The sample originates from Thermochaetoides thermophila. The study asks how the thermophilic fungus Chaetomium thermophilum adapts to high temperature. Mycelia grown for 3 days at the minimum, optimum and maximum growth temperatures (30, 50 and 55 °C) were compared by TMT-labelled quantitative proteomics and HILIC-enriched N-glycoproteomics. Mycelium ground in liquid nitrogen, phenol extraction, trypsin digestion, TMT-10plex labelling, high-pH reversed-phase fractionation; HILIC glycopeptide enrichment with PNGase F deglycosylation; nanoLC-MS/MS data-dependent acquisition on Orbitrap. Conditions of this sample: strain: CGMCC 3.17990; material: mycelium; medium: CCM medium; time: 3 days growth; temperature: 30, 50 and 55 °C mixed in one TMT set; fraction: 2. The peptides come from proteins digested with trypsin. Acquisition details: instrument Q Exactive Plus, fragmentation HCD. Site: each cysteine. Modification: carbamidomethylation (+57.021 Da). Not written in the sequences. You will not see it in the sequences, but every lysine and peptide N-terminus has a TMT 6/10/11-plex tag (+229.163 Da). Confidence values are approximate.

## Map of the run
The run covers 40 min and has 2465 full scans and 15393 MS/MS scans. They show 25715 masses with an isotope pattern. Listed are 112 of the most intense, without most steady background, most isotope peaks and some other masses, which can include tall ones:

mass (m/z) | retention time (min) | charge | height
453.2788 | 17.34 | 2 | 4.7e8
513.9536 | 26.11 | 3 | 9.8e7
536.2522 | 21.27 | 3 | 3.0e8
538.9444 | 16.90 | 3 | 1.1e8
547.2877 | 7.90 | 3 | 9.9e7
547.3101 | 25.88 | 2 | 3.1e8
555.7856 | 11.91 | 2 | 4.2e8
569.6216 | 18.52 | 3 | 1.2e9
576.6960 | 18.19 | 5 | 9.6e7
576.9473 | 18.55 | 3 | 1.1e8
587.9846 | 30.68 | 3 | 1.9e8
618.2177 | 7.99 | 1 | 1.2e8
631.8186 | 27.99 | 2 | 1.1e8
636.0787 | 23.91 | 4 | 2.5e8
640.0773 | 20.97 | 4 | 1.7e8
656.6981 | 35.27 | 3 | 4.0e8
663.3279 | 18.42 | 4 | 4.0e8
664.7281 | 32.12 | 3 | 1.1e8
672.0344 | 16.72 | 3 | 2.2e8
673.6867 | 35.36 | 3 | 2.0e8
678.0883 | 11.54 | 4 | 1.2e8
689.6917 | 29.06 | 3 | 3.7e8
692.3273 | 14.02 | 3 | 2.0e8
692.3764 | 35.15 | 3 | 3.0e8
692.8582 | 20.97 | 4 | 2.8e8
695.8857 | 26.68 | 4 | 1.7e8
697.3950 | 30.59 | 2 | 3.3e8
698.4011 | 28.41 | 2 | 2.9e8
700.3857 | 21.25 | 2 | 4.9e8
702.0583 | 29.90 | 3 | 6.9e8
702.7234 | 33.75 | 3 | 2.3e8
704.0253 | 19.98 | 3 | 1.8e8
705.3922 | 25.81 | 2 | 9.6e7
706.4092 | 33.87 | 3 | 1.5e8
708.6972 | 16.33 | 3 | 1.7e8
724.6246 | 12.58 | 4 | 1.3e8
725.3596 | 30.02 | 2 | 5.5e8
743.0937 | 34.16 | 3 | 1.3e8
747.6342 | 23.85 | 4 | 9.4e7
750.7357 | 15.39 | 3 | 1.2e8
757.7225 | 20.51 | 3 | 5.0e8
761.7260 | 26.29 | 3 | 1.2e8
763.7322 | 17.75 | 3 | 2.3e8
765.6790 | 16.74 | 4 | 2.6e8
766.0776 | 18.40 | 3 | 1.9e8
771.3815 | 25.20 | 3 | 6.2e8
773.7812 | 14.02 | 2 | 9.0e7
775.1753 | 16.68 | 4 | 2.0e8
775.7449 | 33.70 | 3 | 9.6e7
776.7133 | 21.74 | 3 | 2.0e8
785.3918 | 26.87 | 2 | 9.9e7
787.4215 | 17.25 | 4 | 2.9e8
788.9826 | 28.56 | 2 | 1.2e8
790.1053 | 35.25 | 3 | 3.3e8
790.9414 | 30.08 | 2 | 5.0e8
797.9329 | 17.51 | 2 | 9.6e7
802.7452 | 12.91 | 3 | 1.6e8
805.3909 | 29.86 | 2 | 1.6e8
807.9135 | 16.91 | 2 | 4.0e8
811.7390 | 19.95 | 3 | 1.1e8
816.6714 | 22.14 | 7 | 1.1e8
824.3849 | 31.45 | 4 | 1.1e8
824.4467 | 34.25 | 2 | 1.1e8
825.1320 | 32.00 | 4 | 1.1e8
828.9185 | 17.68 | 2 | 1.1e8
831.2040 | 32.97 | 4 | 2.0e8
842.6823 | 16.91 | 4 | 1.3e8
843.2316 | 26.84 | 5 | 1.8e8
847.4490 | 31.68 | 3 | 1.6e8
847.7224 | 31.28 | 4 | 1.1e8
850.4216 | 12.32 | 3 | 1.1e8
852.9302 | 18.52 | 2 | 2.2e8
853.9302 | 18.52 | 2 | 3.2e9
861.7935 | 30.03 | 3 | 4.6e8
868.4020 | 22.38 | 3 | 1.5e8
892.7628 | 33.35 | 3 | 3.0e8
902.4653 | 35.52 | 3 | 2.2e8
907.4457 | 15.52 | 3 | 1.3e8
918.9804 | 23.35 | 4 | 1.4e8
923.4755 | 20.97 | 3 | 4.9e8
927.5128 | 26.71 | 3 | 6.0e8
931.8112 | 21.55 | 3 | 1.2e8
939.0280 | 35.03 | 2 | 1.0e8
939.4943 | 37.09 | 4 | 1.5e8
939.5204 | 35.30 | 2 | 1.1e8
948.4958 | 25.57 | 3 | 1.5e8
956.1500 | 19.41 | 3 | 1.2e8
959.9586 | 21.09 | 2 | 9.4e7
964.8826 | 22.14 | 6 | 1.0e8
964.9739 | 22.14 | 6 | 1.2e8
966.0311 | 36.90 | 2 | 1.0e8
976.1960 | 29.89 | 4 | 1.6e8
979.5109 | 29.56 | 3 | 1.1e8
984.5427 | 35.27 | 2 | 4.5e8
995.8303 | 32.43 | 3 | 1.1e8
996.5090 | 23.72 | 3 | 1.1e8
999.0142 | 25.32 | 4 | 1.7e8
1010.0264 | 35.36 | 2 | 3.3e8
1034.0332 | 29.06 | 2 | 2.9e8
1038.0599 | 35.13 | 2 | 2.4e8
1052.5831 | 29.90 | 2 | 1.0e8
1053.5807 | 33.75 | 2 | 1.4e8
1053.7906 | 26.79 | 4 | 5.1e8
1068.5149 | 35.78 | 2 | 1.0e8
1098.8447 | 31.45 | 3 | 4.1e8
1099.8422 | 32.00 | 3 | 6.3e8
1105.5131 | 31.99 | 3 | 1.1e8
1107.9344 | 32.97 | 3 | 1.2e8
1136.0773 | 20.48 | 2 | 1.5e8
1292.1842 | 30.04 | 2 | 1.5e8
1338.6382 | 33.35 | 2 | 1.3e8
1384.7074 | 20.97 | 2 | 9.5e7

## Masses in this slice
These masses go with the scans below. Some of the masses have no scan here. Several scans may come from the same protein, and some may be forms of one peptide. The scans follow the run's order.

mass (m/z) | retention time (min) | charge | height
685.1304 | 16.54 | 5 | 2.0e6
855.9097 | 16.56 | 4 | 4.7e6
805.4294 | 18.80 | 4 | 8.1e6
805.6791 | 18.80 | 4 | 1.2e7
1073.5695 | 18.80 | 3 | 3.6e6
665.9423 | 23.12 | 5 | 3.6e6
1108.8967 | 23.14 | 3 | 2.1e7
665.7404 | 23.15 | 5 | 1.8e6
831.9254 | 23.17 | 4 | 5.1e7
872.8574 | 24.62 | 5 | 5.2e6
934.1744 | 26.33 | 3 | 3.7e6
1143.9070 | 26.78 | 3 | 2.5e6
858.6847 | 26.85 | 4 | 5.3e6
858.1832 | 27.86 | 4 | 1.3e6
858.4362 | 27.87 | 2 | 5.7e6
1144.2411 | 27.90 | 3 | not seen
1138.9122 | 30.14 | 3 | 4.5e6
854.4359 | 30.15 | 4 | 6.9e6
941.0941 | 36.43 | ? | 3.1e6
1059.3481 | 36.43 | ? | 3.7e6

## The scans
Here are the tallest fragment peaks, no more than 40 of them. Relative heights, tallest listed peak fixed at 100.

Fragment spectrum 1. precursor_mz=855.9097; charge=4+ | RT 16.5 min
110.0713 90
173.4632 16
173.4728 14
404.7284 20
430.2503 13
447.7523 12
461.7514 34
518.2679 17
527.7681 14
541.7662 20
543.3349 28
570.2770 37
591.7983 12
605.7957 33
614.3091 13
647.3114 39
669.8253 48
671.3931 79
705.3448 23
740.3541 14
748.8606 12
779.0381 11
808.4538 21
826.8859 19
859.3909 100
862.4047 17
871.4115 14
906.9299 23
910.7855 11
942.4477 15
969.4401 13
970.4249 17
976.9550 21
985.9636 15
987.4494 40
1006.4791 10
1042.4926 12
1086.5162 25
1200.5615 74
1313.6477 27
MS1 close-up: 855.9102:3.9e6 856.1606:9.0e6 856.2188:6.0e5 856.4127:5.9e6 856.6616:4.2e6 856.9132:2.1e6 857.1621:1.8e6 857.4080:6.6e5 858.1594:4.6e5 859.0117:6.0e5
Putative peptide: EALQHNCGAQASSSAAASHINVQPDEGATNR
Match probability: 99%
Interpreted peaks: 518.27 (y5); 647.31 (y6); 859.39 (y8); 987.45 (y9); 1086.52 (y10); 1200.56 (y11); 1313.65 (y12); 1006.48 (y20++); 430.25 (b2); 543.33 (b3); 671.39 (b4); 808.45 (b5); 404.73 (b5++); 461.75 (b6++); 541.77 (b7++); 570.28 (b8++); 605.80 (b9++); 669.83 (b10++); 705.34 (b11++); 748.86 (b12++); 871.41 (b15++); 906.93 (b16++); 942.45 (b17++); 985.96 (b18++); 779.04 (b21+++); 969.44 (y9-H2O); 970.42 (y9-NH3); 826.89 (b14-H2O++); 862.40 (b15-H2O++); 976.96 (b18-H2O++); 110.07 (imm(H))

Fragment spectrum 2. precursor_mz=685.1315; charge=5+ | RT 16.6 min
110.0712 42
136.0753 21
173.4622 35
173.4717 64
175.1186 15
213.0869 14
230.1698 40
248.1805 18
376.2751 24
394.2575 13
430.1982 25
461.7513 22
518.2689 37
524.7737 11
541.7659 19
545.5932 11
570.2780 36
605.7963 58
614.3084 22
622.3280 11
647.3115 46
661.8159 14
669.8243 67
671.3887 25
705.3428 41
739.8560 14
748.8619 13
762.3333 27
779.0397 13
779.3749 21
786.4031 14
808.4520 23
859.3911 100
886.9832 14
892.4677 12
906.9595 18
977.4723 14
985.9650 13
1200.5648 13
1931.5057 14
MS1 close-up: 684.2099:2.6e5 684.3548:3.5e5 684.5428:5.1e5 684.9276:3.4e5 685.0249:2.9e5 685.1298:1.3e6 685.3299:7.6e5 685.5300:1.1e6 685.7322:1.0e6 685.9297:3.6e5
Putative peptide: EALQHNCGAQASSSAAASHINVQPDEGATNR with an M+1 precursor
Match probability: 99%
Interpreted peaks: 175.12 (y1); 518.27 (y5); 647.31 (y6); 762.33 (y7); 859.39 (y8); 430.20 (y8++); 1200.56 (y11); 671.39 (b4); 808.45 (b5); 461.75 (b6++); 541.77 (b7++); 570.28 (b8++); 605.80 (b9++); 669.82 (b10++); 705.34 (b11++); 748.86 (b12++); 985.97 (b18++); 779.04 (b21+++); 739.86 (b12-H2O++); 213.09 (internal-PD); 110.07 (imm(H)); 230.17 (cleaved tag); 779.37 (b21+++ isotope)

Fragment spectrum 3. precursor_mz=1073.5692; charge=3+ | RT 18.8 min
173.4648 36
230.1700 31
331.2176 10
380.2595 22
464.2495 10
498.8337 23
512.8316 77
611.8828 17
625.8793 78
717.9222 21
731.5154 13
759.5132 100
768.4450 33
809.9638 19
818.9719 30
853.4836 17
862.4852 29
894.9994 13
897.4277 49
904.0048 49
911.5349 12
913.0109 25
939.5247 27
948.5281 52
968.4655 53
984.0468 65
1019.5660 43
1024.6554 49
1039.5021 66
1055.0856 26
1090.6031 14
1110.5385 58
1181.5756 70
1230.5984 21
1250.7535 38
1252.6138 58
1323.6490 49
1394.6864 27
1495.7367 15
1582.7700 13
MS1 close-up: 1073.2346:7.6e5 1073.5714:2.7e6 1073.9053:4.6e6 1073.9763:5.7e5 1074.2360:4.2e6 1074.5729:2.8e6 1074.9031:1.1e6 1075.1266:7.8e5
Putative peptide: TAKPPAPEPSTTSTAAAAAAAGSSTTTTSR
Match probability: 99%
Interpreted peaks: 464.25 (y4); 897.43 (y9); 968.47 (y10); 1039.50 (y11); 1110.54 (y12); 1181.58 (y13); 1252.61 (y14); 1323.65 (y15); 1394.69 (y16); 1495.74 (y17); 1582.77 (y18); 1230.60 (y27++); 331.22 (b1); 759.51 (b3); 380.26 (b3++); 1024.66 (b6); 512.83 (b6++); 1250.75 (b8); 625.88 (b8++); 717.92 (b10++); 768.45 (b11++); 818.97 (b12++); 862.49 (b13++); 913.01 (b14++); 948.53 (b15++); 984.05 (b16++); 1019.57 (b17++); 1055.09 (b18++); 1090.60 (b19++); 809.96 (b12-H2O++); 853.48 (b13-H2O++); 904.00 (b14-H2O++); 939.52 (b15-H2O++); 731.52 (a3); 230.17 (cleaved tag)

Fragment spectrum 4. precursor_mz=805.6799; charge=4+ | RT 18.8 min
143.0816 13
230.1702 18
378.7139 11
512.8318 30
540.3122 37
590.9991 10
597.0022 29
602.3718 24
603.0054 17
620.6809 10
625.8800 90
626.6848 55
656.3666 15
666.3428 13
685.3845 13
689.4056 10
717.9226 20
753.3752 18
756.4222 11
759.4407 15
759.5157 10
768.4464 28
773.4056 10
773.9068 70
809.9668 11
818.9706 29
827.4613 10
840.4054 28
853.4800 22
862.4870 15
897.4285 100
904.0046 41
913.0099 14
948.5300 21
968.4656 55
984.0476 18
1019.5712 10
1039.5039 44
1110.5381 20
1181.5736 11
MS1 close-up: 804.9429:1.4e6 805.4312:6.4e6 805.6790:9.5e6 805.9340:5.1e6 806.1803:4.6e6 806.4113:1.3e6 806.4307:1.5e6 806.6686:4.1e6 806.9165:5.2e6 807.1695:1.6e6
Putative peptide: TAKPPAPEPSTTSTAAAAAAAGSSTTTTSR with an M+1 precursor
Match probability: 99%
Interpreted peaks: 666.34 (y6); 753.38 (y7); 840.41 (y8); 897.43 (y9); 968.47 (y10); 1039.50 (y11); 1110.54 (y12); 1181.57 (y13); 759.52 (b3); 512.83 (b6++); 625.88 (b8++); 717.92 (b10++); 768.45 (b11++); 818.97 (b12++); 862.49 (b13++); 913.01 (b14++); 948.53 (b15++); 984.05 (b16++); 1019.57 (b17++); 759.44 (b11-H2O++); 809.97 (b12-H2O++); 853.48 (b13-H2O++); 904.00 (b14-H2O++); 143.08 (internal-AA); 230.17 (cleaved tag)

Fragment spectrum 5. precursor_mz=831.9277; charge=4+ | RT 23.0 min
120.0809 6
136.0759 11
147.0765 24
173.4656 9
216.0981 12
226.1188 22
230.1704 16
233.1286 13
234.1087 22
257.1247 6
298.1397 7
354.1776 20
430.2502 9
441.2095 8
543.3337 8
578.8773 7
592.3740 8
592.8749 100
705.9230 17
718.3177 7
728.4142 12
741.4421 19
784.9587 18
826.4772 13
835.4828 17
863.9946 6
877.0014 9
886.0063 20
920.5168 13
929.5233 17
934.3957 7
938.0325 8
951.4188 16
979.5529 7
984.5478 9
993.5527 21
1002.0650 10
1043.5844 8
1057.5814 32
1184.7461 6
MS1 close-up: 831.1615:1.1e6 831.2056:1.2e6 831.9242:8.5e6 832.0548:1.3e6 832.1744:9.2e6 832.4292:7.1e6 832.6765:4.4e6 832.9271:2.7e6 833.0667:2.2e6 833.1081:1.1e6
Putative peptide: AELGQVKPEASTTSQQPYPQQSYNSQ
Match probability: 99%
Interpreted peaks: 147.08 (y1); 234.11 (y2); 951.42 (y8); 430.25 (b2); 543.33 (b3); 728.41 (b5); 1184.75 (b7); 592.87 (b7++); 705.92 (b9++); 741.44 (b10++); 784.96 (b11++); 835.48 (b12++); 886.01 (b13++); 929.52 (b14++); 993.55 (b15++); 1057.58 (b16++); 216.10 (y2-H2O); 934.40 (y8-NH3); 826.48 (b12-H2O++); 877.00 (b13-H2O++); 920.52 (b14-H2O++); 984.55 (b15-H2O++); 226.12 (internal-QP); 257.12 (internal-QQ); 298.14 (internal-PEA); 354.18 (internal-QQP); 441.21 (internal-SQQP); 718.32 (internal-PQQSYN); 136.08 (imm(Y)); 230.17 (cleaved tag)

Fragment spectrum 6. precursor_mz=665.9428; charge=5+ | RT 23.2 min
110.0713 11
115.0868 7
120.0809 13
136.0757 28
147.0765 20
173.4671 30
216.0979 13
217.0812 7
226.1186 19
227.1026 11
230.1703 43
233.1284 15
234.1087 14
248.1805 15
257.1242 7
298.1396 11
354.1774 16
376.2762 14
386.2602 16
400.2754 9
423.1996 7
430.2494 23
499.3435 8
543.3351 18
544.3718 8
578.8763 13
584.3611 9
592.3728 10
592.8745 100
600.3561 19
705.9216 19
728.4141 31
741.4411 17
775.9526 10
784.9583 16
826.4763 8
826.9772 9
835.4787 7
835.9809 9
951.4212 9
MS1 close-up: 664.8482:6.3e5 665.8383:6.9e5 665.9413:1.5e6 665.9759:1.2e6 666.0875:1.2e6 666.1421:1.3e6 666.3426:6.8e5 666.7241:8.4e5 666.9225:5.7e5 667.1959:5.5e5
Putative peptide: AELGQVKPEASTTSQQPYPQQSYNSQ with an M+1 precursor
Match probability: 85%
Interpreted peaks: 147.08 (y1); 234.11 (y2); 951.42 (y8); 430.25 (b2); 543.34 (b3); 600.36 (b4); 728.41 (b5); 592.87 (b7++); 705.92 (b9++); 741.44 (b10++); 784.96 (b11++); 835.48 (b12++); 216.10 (y2-H2O); 217.08 (y2-NH3); 584.36 (b7-NH3++); 775.95 (b11-H2O++); 826.48 (b12-H2O++); 226.12 (internal-QP); 227.10 (internal-PE); 257.12 (internal-QQ); 298.14 (internal-PEA); 354.18 (internal-QQP); 136.08 (imm(Y)); 230.17 (cleaved tag); 826.98 (b12-H2O++ isotope); 835.98 (b12++ isotope)

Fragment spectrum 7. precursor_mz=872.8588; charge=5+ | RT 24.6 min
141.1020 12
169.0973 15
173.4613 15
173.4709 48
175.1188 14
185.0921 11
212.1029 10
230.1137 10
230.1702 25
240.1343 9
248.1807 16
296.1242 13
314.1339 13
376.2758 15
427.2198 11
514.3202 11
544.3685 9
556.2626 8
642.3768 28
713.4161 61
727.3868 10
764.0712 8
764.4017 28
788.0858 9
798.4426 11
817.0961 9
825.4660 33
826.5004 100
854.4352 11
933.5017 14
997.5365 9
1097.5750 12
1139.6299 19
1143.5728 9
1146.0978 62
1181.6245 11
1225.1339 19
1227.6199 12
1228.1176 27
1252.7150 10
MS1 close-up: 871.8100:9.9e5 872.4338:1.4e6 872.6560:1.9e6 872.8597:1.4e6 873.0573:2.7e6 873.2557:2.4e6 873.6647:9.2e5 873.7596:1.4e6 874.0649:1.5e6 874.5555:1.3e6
Putative peptide: VGQQALPSEIEQTATQSAPAEQTDGQTTKDEEKR with an M+1 precursor
Match probability: 85%
Interpreted peaks: 175.12 (y1); 825.47 (y10++); 933.50 (y12++); 997.54 (y13++); 1097.58 (y15++); 1146.10 (y16++); 764.40 (y16+++); 1181.62 (y17++); 788.09 (y17+++); 1225.13 (y18++); 817.10 (y18+++); 514.32 (b3); 642.38 (b4); 713.42 (b5); 826.50 (b6); 1139.63 (b9); 1252.72 (b10); 141.10 (internal-AP-CO); 169.10 (internal-AP); 185.09 (internal-PS); 212.10 (internal-QT-H2O); 230.11 (internal-QT); 240.13 (internal-APA); 296.12 (internal-PSE-H2O); 314.13 (internal-PSE); 427.22 (internal-LPSE); 556.26 (internal-PSEIE); 230.17 (cleaved tag)

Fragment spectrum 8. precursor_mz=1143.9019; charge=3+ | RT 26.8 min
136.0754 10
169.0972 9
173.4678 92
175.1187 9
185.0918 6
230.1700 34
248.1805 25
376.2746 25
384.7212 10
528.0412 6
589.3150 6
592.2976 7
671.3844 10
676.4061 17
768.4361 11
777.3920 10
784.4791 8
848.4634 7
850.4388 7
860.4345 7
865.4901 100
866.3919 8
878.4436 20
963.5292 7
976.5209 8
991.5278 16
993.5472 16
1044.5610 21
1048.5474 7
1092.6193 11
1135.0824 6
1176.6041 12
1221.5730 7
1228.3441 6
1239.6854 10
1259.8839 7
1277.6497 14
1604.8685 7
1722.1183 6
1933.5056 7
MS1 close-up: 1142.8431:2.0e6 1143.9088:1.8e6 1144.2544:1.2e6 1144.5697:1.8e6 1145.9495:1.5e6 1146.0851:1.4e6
Putative peptide: SSGQTSTIGQTPMGQAPM(+15.99)GQFVQPPPSAGALR
Match probability: 55%
Next best: SSGQTSTIGQTPM(+15.99)GQAPMGQFVQPPPSAGALR 35%
Same sequence; the site is what is uncertain.
Interpreted peaks, taking the likeliest candidate: 175.12 (y1); 671.38 (y7); 768.44 (y8); 384.72 (y8++); 865.49 (y9); 993.55 (y10); 1092.62 (y11); 1239.69 (y12); 589.32 (b4); 777.39 (b6); 878.44 (b7); 991.53 (b8); 1048.55 (b9); 1176.60 (b10); 1277.65 (b11); 848.46 (y9-NH3); 976.52 (y10-NH3); 860.43 (b7-H2O); 963.53 (a8); 169.10 (internal-AP); 185.09 (internal-PS); 230.17 (cleaved tag)

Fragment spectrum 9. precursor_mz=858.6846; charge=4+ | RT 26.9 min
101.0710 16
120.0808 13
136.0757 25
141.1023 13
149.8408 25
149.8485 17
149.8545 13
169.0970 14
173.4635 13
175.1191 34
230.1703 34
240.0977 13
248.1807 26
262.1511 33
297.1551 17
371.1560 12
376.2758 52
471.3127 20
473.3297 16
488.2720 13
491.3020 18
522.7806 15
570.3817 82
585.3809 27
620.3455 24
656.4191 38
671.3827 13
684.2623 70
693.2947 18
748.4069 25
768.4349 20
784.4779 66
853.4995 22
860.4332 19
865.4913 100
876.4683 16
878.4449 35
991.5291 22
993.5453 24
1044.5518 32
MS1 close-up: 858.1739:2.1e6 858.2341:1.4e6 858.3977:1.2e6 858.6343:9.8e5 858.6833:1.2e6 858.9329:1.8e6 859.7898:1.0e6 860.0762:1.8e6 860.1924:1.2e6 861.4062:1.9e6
Putative peptide: SSGQTSTIGQTPMGQAPM(+15.99)GQFVQPPPSAGALR with an M+2 precursor
Match probability: 50%
Next best: SSGQTSTIGQTPM(+15.99)GQAPMGQFVQPPPSAGALR with an M+2 precursor 40%
Same sequence; the site is what is uncertain.
Interpreted peaks, taking the likeliest candidate: 175.12 (y1); 671.38 (y7); 768.43 (y8); 865.49 (y9); 993.55 (y10); 620.35 (y12++); 878.44 (b7); 991.53 (b8); 488.27 (y10-H2O++); 860.43 (b7-H2O); 297.16 (internal-QAP); 101.07 (imm(Q)); 120.08 (imm(F)); 230.17 (cleaved tag)

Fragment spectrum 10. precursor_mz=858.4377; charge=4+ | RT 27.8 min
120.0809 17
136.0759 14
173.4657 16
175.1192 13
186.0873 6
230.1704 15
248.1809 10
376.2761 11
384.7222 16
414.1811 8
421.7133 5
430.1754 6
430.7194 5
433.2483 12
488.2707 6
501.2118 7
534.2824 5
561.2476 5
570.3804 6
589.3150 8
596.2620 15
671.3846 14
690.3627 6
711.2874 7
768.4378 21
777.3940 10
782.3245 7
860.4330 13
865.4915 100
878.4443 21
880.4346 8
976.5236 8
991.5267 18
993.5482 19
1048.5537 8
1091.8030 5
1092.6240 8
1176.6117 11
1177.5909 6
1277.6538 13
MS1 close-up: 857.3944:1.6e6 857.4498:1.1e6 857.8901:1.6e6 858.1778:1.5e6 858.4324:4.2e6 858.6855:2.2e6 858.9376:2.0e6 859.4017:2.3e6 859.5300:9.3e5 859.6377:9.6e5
Putative peptide: SSGQTSTIGQTPMGQAPM(+15.99)GQFVQPPPSAGALR with an M+1 precursor
Match probability: 50%
Next best: SSGQTSTIGQTPM(+15.99)GQAPMGQFVQPPPSAGALR with an M+1 precursor 40%
Same sequence; the site is what is uncertain.
Interpreted peaks, taking the likeliest candidate: 175.12 (y1); 671.38 (y7); 768.44 (y8); 384.72 (y8++); 865.49 (y9); 433.25 (y9++); 993.55 (y10); 1092.62 (y11); 589.32 (b4); 690.36 (b5); 777.39 (b6); 878.44 (b7); 991.53 (b8); 1048.55 (b9); 1176.61 (b10); 1277.65 (b11); 976.52 (y10-NH3); 488.27 (y10-H2O++); 860.43 (b7-H2O); 186.09 (internal-GQ); 414.18 (internal-PMGQ); 430.18 (internal-PM(+15.99)GQ); 120.08 (imm(F)); 230.17 (cleaved tag)

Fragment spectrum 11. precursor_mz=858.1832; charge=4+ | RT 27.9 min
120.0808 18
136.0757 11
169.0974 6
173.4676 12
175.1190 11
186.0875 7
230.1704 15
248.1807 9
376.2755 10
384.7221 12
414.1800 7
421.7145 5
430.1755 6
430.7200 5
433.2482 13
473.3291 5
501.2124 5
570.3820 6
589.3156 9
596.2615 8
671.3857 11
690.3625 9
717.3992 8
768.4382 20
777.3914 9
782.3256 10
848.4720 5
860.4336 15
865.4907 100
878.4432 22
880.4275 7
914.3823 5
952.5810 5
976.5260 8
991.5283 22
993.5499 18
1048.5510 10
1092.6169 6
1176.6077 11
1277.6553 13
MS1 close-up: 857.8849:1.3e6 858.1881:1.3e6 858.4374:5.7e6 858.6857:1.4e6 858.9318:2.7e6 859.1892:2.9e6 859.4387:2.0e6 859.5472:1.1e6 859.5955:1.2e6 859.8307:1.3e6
Putative peptide: SSGQTSTIGQTPMGQAPM(+15.99)GQFVQPPPSAGALR
Match probability: 50%
Next best: SSGQTSTIGQTPM(+15.99)GQAPMGQFVQPPPSAGALR 40%
Same sequence; the site is what is uncertain.
Interpreted peaks, taking the likeliest candidate: 175.12 (y1); 671.39 (y7); 768.44 (y8); 384.72 (y8++); 865.49 (y9); 433.25 (y9++); 993.55 (y10); 1092.62 (y11); 589.32 (b4); 690.36 (b5); 777.39 (b6); 878.44 (b7); 991.53 (b8); 1048.55 (b9); 1176.61 (b10); 1277.66 (b11); 848.47 (y9-NH3); 976.53 (y10-NH3); 860.43 (b7-H2O); 169.10 (internal-AP); 186.09 (internal-GQ); 414.18 (internal-PMGQ); 430.18 (internal-PM(+15.99)GQ); 120.08 (imm(F)); 230.17 (cleaved tag)

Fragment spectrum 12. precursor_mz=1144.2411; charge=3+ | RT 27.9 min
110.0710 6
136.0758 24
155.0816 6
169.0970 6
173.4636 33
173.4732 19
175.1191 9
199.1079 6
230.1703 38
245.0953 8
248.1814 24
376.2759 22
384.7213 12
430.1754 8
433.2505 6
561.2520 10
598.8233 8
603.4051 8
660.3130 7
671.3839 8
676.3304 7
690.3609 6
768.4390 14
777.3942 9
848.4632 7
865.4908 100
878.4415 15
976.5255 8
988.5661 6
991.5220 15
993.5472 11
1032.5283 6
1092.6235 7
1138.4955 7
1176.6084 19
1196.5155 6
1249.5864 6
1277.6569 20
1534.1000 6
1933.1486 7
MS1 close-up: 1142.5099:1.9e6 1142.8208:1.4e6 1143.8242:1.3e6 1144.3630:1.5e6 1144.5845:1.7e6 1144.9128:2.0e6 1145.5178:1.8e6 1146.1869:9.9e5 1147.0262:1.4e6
Putative peptide: SSGQTSTIGQTPMGQAPM(+15.99)GQFVQPPPSAGALR with an M+1 precursor
Match probability: 50%
Next best: SSGQTSTIGQTPM(+15.99)GQAPMGQFVQPPPSAGALR with an M+1 precursor 35%
Same sequence; the site is what is uncertain.
Interpreted peaks, taking the likeliest candidate: 175.12 (y1); 671.38 (y7); 768.44 (y8); 384.72 (y8++); 865.49 (y9); 433.25 (y9++); 993.55 (y10); 1092.62 (y11); 690.36 (b5); 777.39 (b6); 878.44 (b7); 991.52 (b8); 1176.61 (b10); 1277.66 (b11); 848.46 (y9-NH3); 976.53 (y10-NH3); 169.10 (internal-AP); 199.11 (internal-TP); 245.10 (internal-PM(+15.99)); 430.18 (internal-PM(+15.99)GQ); 230.17 (cleaved tag)

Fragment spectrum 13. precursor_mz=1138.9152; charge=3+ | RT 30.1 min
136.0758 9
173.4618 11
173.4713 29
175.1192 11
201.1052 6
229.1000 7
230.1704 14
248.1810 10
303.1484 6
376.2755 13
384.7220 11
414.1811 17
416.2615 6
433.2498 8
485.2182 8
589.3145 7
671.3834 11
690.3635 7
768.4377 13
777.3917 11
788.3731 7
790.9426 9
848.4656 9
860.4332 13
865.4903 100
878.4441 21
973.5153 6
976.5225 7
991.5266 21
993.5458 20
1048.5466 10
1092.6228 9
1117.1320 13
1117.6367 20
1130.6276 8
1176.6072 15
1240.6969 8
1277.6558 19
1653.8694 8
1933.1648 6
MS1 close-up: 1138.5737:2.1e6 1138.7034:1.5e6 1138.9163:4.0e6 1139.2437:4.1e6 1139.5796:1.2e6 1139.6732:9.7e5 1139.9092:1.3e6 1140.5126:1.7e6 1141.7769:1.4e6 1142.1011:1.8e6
Putative peptide: SSGQTSTIGQTPMGQAPMGQFVQPPPSAGALR with an M+1 precursor
Match probability: 85%
Interpreted peaks: 175.12 (y1); 416.26 (y4); 671.38 (y7); 768.44 (y8); 384.72 (y8++); 865.49 (y9); 433.25 (y9++); 993.55 (y10); 1092.62 (y11); 589.31 (b4); 690.36 (b5); 777.39 (b6); 878.44 (b7); 991.53 (b8); 1048.55 (b9); 1176.61 (b10); 1277.66 (b11); 848.47 (y9-NH3); 976.52 (y10-NH3); 860.43 (b7-H2O); 973.52 (b8-H2O); 201.11 (internal-PM-CO); 229.10 (internal-PM); 414.18 (internal-PMGQ); 485.22 (internal-PMGQA); 230.17 (cleaved tag)

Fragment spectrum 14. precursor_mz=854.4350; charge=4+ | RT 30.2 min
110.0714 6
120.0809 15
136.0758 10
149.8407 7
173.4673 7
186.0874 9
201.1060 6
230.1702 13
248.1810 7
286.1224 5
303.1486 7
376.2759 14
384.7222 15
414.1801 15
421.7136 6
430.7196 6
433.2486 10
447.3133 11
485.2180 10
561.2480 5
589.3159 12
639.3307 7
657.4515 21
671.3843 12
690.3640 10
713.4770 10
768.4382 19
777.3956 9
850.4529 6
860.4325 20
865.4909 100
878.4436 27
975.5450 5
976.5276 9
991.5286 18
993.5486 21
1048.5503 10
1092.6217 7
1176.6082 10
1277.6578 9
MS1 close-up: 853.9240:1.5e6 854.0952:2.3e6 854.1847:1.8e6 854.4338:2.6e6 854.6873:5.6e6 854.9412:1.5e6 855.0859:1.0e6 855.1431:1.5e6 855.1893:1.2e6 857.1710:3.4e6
Putative peptide: SSGQTSTIGQTPMGQAPMGQFVQPPPSAGALR with an M+1 precursor
Match probability: 85%
Interpreted peaks: 671.38 (y7); 768.44 (y8); 384.72 (y8++); 865.49 (y9); 433.25 (y9++); 993.55 (y10); 1092.62 (y11); 589.32 (b4); 690.36 (b5); 777.40 (b6); 878.44 (b7); 991.53 (b8); 1048.55 (b9); 1176.61 (b10); 1277.66 (b11); 975.55 (y10-H2O); 976.53 (y10-NH3); 860.43 (b7-H2O); 850.45 (a7); 186.09 (internal-GQ); 286.12 (internal-PMG); 414.18 (internal-PMGQ); 485.22 (internal-PMGQA); 561.25 (internal-PMGQF); 120.08 (imm(F)); 230.17 (cleaved tag)

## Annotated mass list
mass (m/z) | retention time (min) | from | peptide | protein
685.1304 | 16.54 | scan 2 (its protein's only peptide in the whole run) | EALQHNCGAQASSSAAASHINVQPDEGATNR with an M+1 precursor | Uncharacterized protein (G0SDF0) (rests on one peptide)
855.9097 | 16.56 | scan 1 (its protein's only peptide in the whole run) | EALQHNCGAQASSSAAASHINVQPDEGATNR | Uncharacterized protein (G0SDF0) (rests on one peptide)
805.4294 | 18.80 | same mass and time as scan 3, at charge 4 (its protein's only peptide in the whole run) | TAKPPAPEPSTTSTAAAAAAAGSSTTTTSR | Chromatin modification-related protein (G0RYH9) (rests on one peptide)
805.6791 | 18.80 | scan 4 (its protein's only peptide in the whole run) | TAKPPAPEPSTTSTAAAAAAAGSSTTTTSR with an M+1 precursor | Chromatin modification-related protein (G0RYH9) (rests on one peptide)
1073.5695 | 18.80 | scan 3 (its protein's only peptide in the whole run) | TAKPPAPEPSTTSTAAAAAAAGSSTTTTSR | Chromatin modification-related protein (G0RYH9) (rests on one peptide)
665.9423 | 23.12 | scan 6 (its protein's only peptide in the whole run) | AELGQVKPEASTTSQQPYPQQSYNSQ with an M+1 precursor | MARVEL domain-containing protein (G0S864) (rests on one peptide)
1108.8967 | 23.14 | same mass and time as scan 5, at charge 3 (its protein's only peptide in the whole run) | AELGQVKPEASTTSQQPYPQQSYNSQ | MARVEL domain-containing protein (G0S864) (rests on one peptide)
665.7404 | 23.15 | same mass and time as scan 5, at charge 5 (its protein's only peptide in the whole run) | AELGQVKPEASTTSQQPYPQQSYNSQ | MARVEL domain-containing protein (G0S864) (rests on one peptide)
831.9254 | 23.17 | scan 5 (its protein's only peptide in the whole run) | AELGQVKPEASTTSQQPYPQQSYNSQ | MARVEL domain-containing protein (G0S864) (rests on one peptide)
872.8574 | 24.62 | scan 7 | VGQQALPSEIEQTATQSAPAEQTDGQTTKDEEKR with an M+1 precursor | Uncharacterized protein (G0S742)
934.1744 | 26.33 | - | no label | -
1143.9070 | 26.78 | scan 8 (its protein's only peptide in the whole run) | SSGQTSTIGQTPMGQAPM(+15.99)GQFVQPPPSAGALR (site uncertain) | RNA-binding protein VTS1 (G0S749) (rests on one peptide)
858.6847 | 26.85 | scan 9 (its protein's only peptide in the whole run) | SSGQTSTIGQTPMGQAPM(+15.99)GQFVQPPPSAGALR with an M+2 precursor (site uncertain) | RNA-binding protein VTS1 (G0S749) (rests on one peptide)
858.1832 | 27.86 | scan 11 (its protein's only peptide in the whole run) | SSGQTSTIGQTPMGQAPM(+15.99)GQFVQPPPSAGALR (site uncertain) | RNA-binding protein VTS1 (G0S749) (rests on one peptide)
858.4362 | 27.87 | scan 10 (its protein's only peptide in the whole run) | SSGQTSTIGQTPMGQAPM(+15.99)GQFVQPPPSAGALR with an M+1 precursor (site uncertain) | RNA-binding protein VTS1 (G0S749) (rests on one peptide)
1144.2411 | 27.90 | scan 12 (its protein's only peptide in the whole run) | SSGQTSTIGQTPMGQAPM(+15.99)GQFVQPPPSAGALR with an M+1 precursor (site uncertain) | RNA-binding protein VTS1 (G0S749) (rests on one peptide)
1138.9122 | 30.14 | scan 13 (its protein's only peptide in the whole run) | SSGQTSTIGQTPMGQAPMGQFVQPPPSAGALR with an M+1 precursor | RNA-binding protein VTS1 (G0S749) (rests on one peptide)
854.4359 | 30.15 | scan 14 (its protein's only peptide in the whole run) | SSGQTSTIGQTPMGQAPMGQFVQPPPSAGALR with an M+1 precursor | RNA-binding protein VTS1 (G0S749) (rests on one peptide)
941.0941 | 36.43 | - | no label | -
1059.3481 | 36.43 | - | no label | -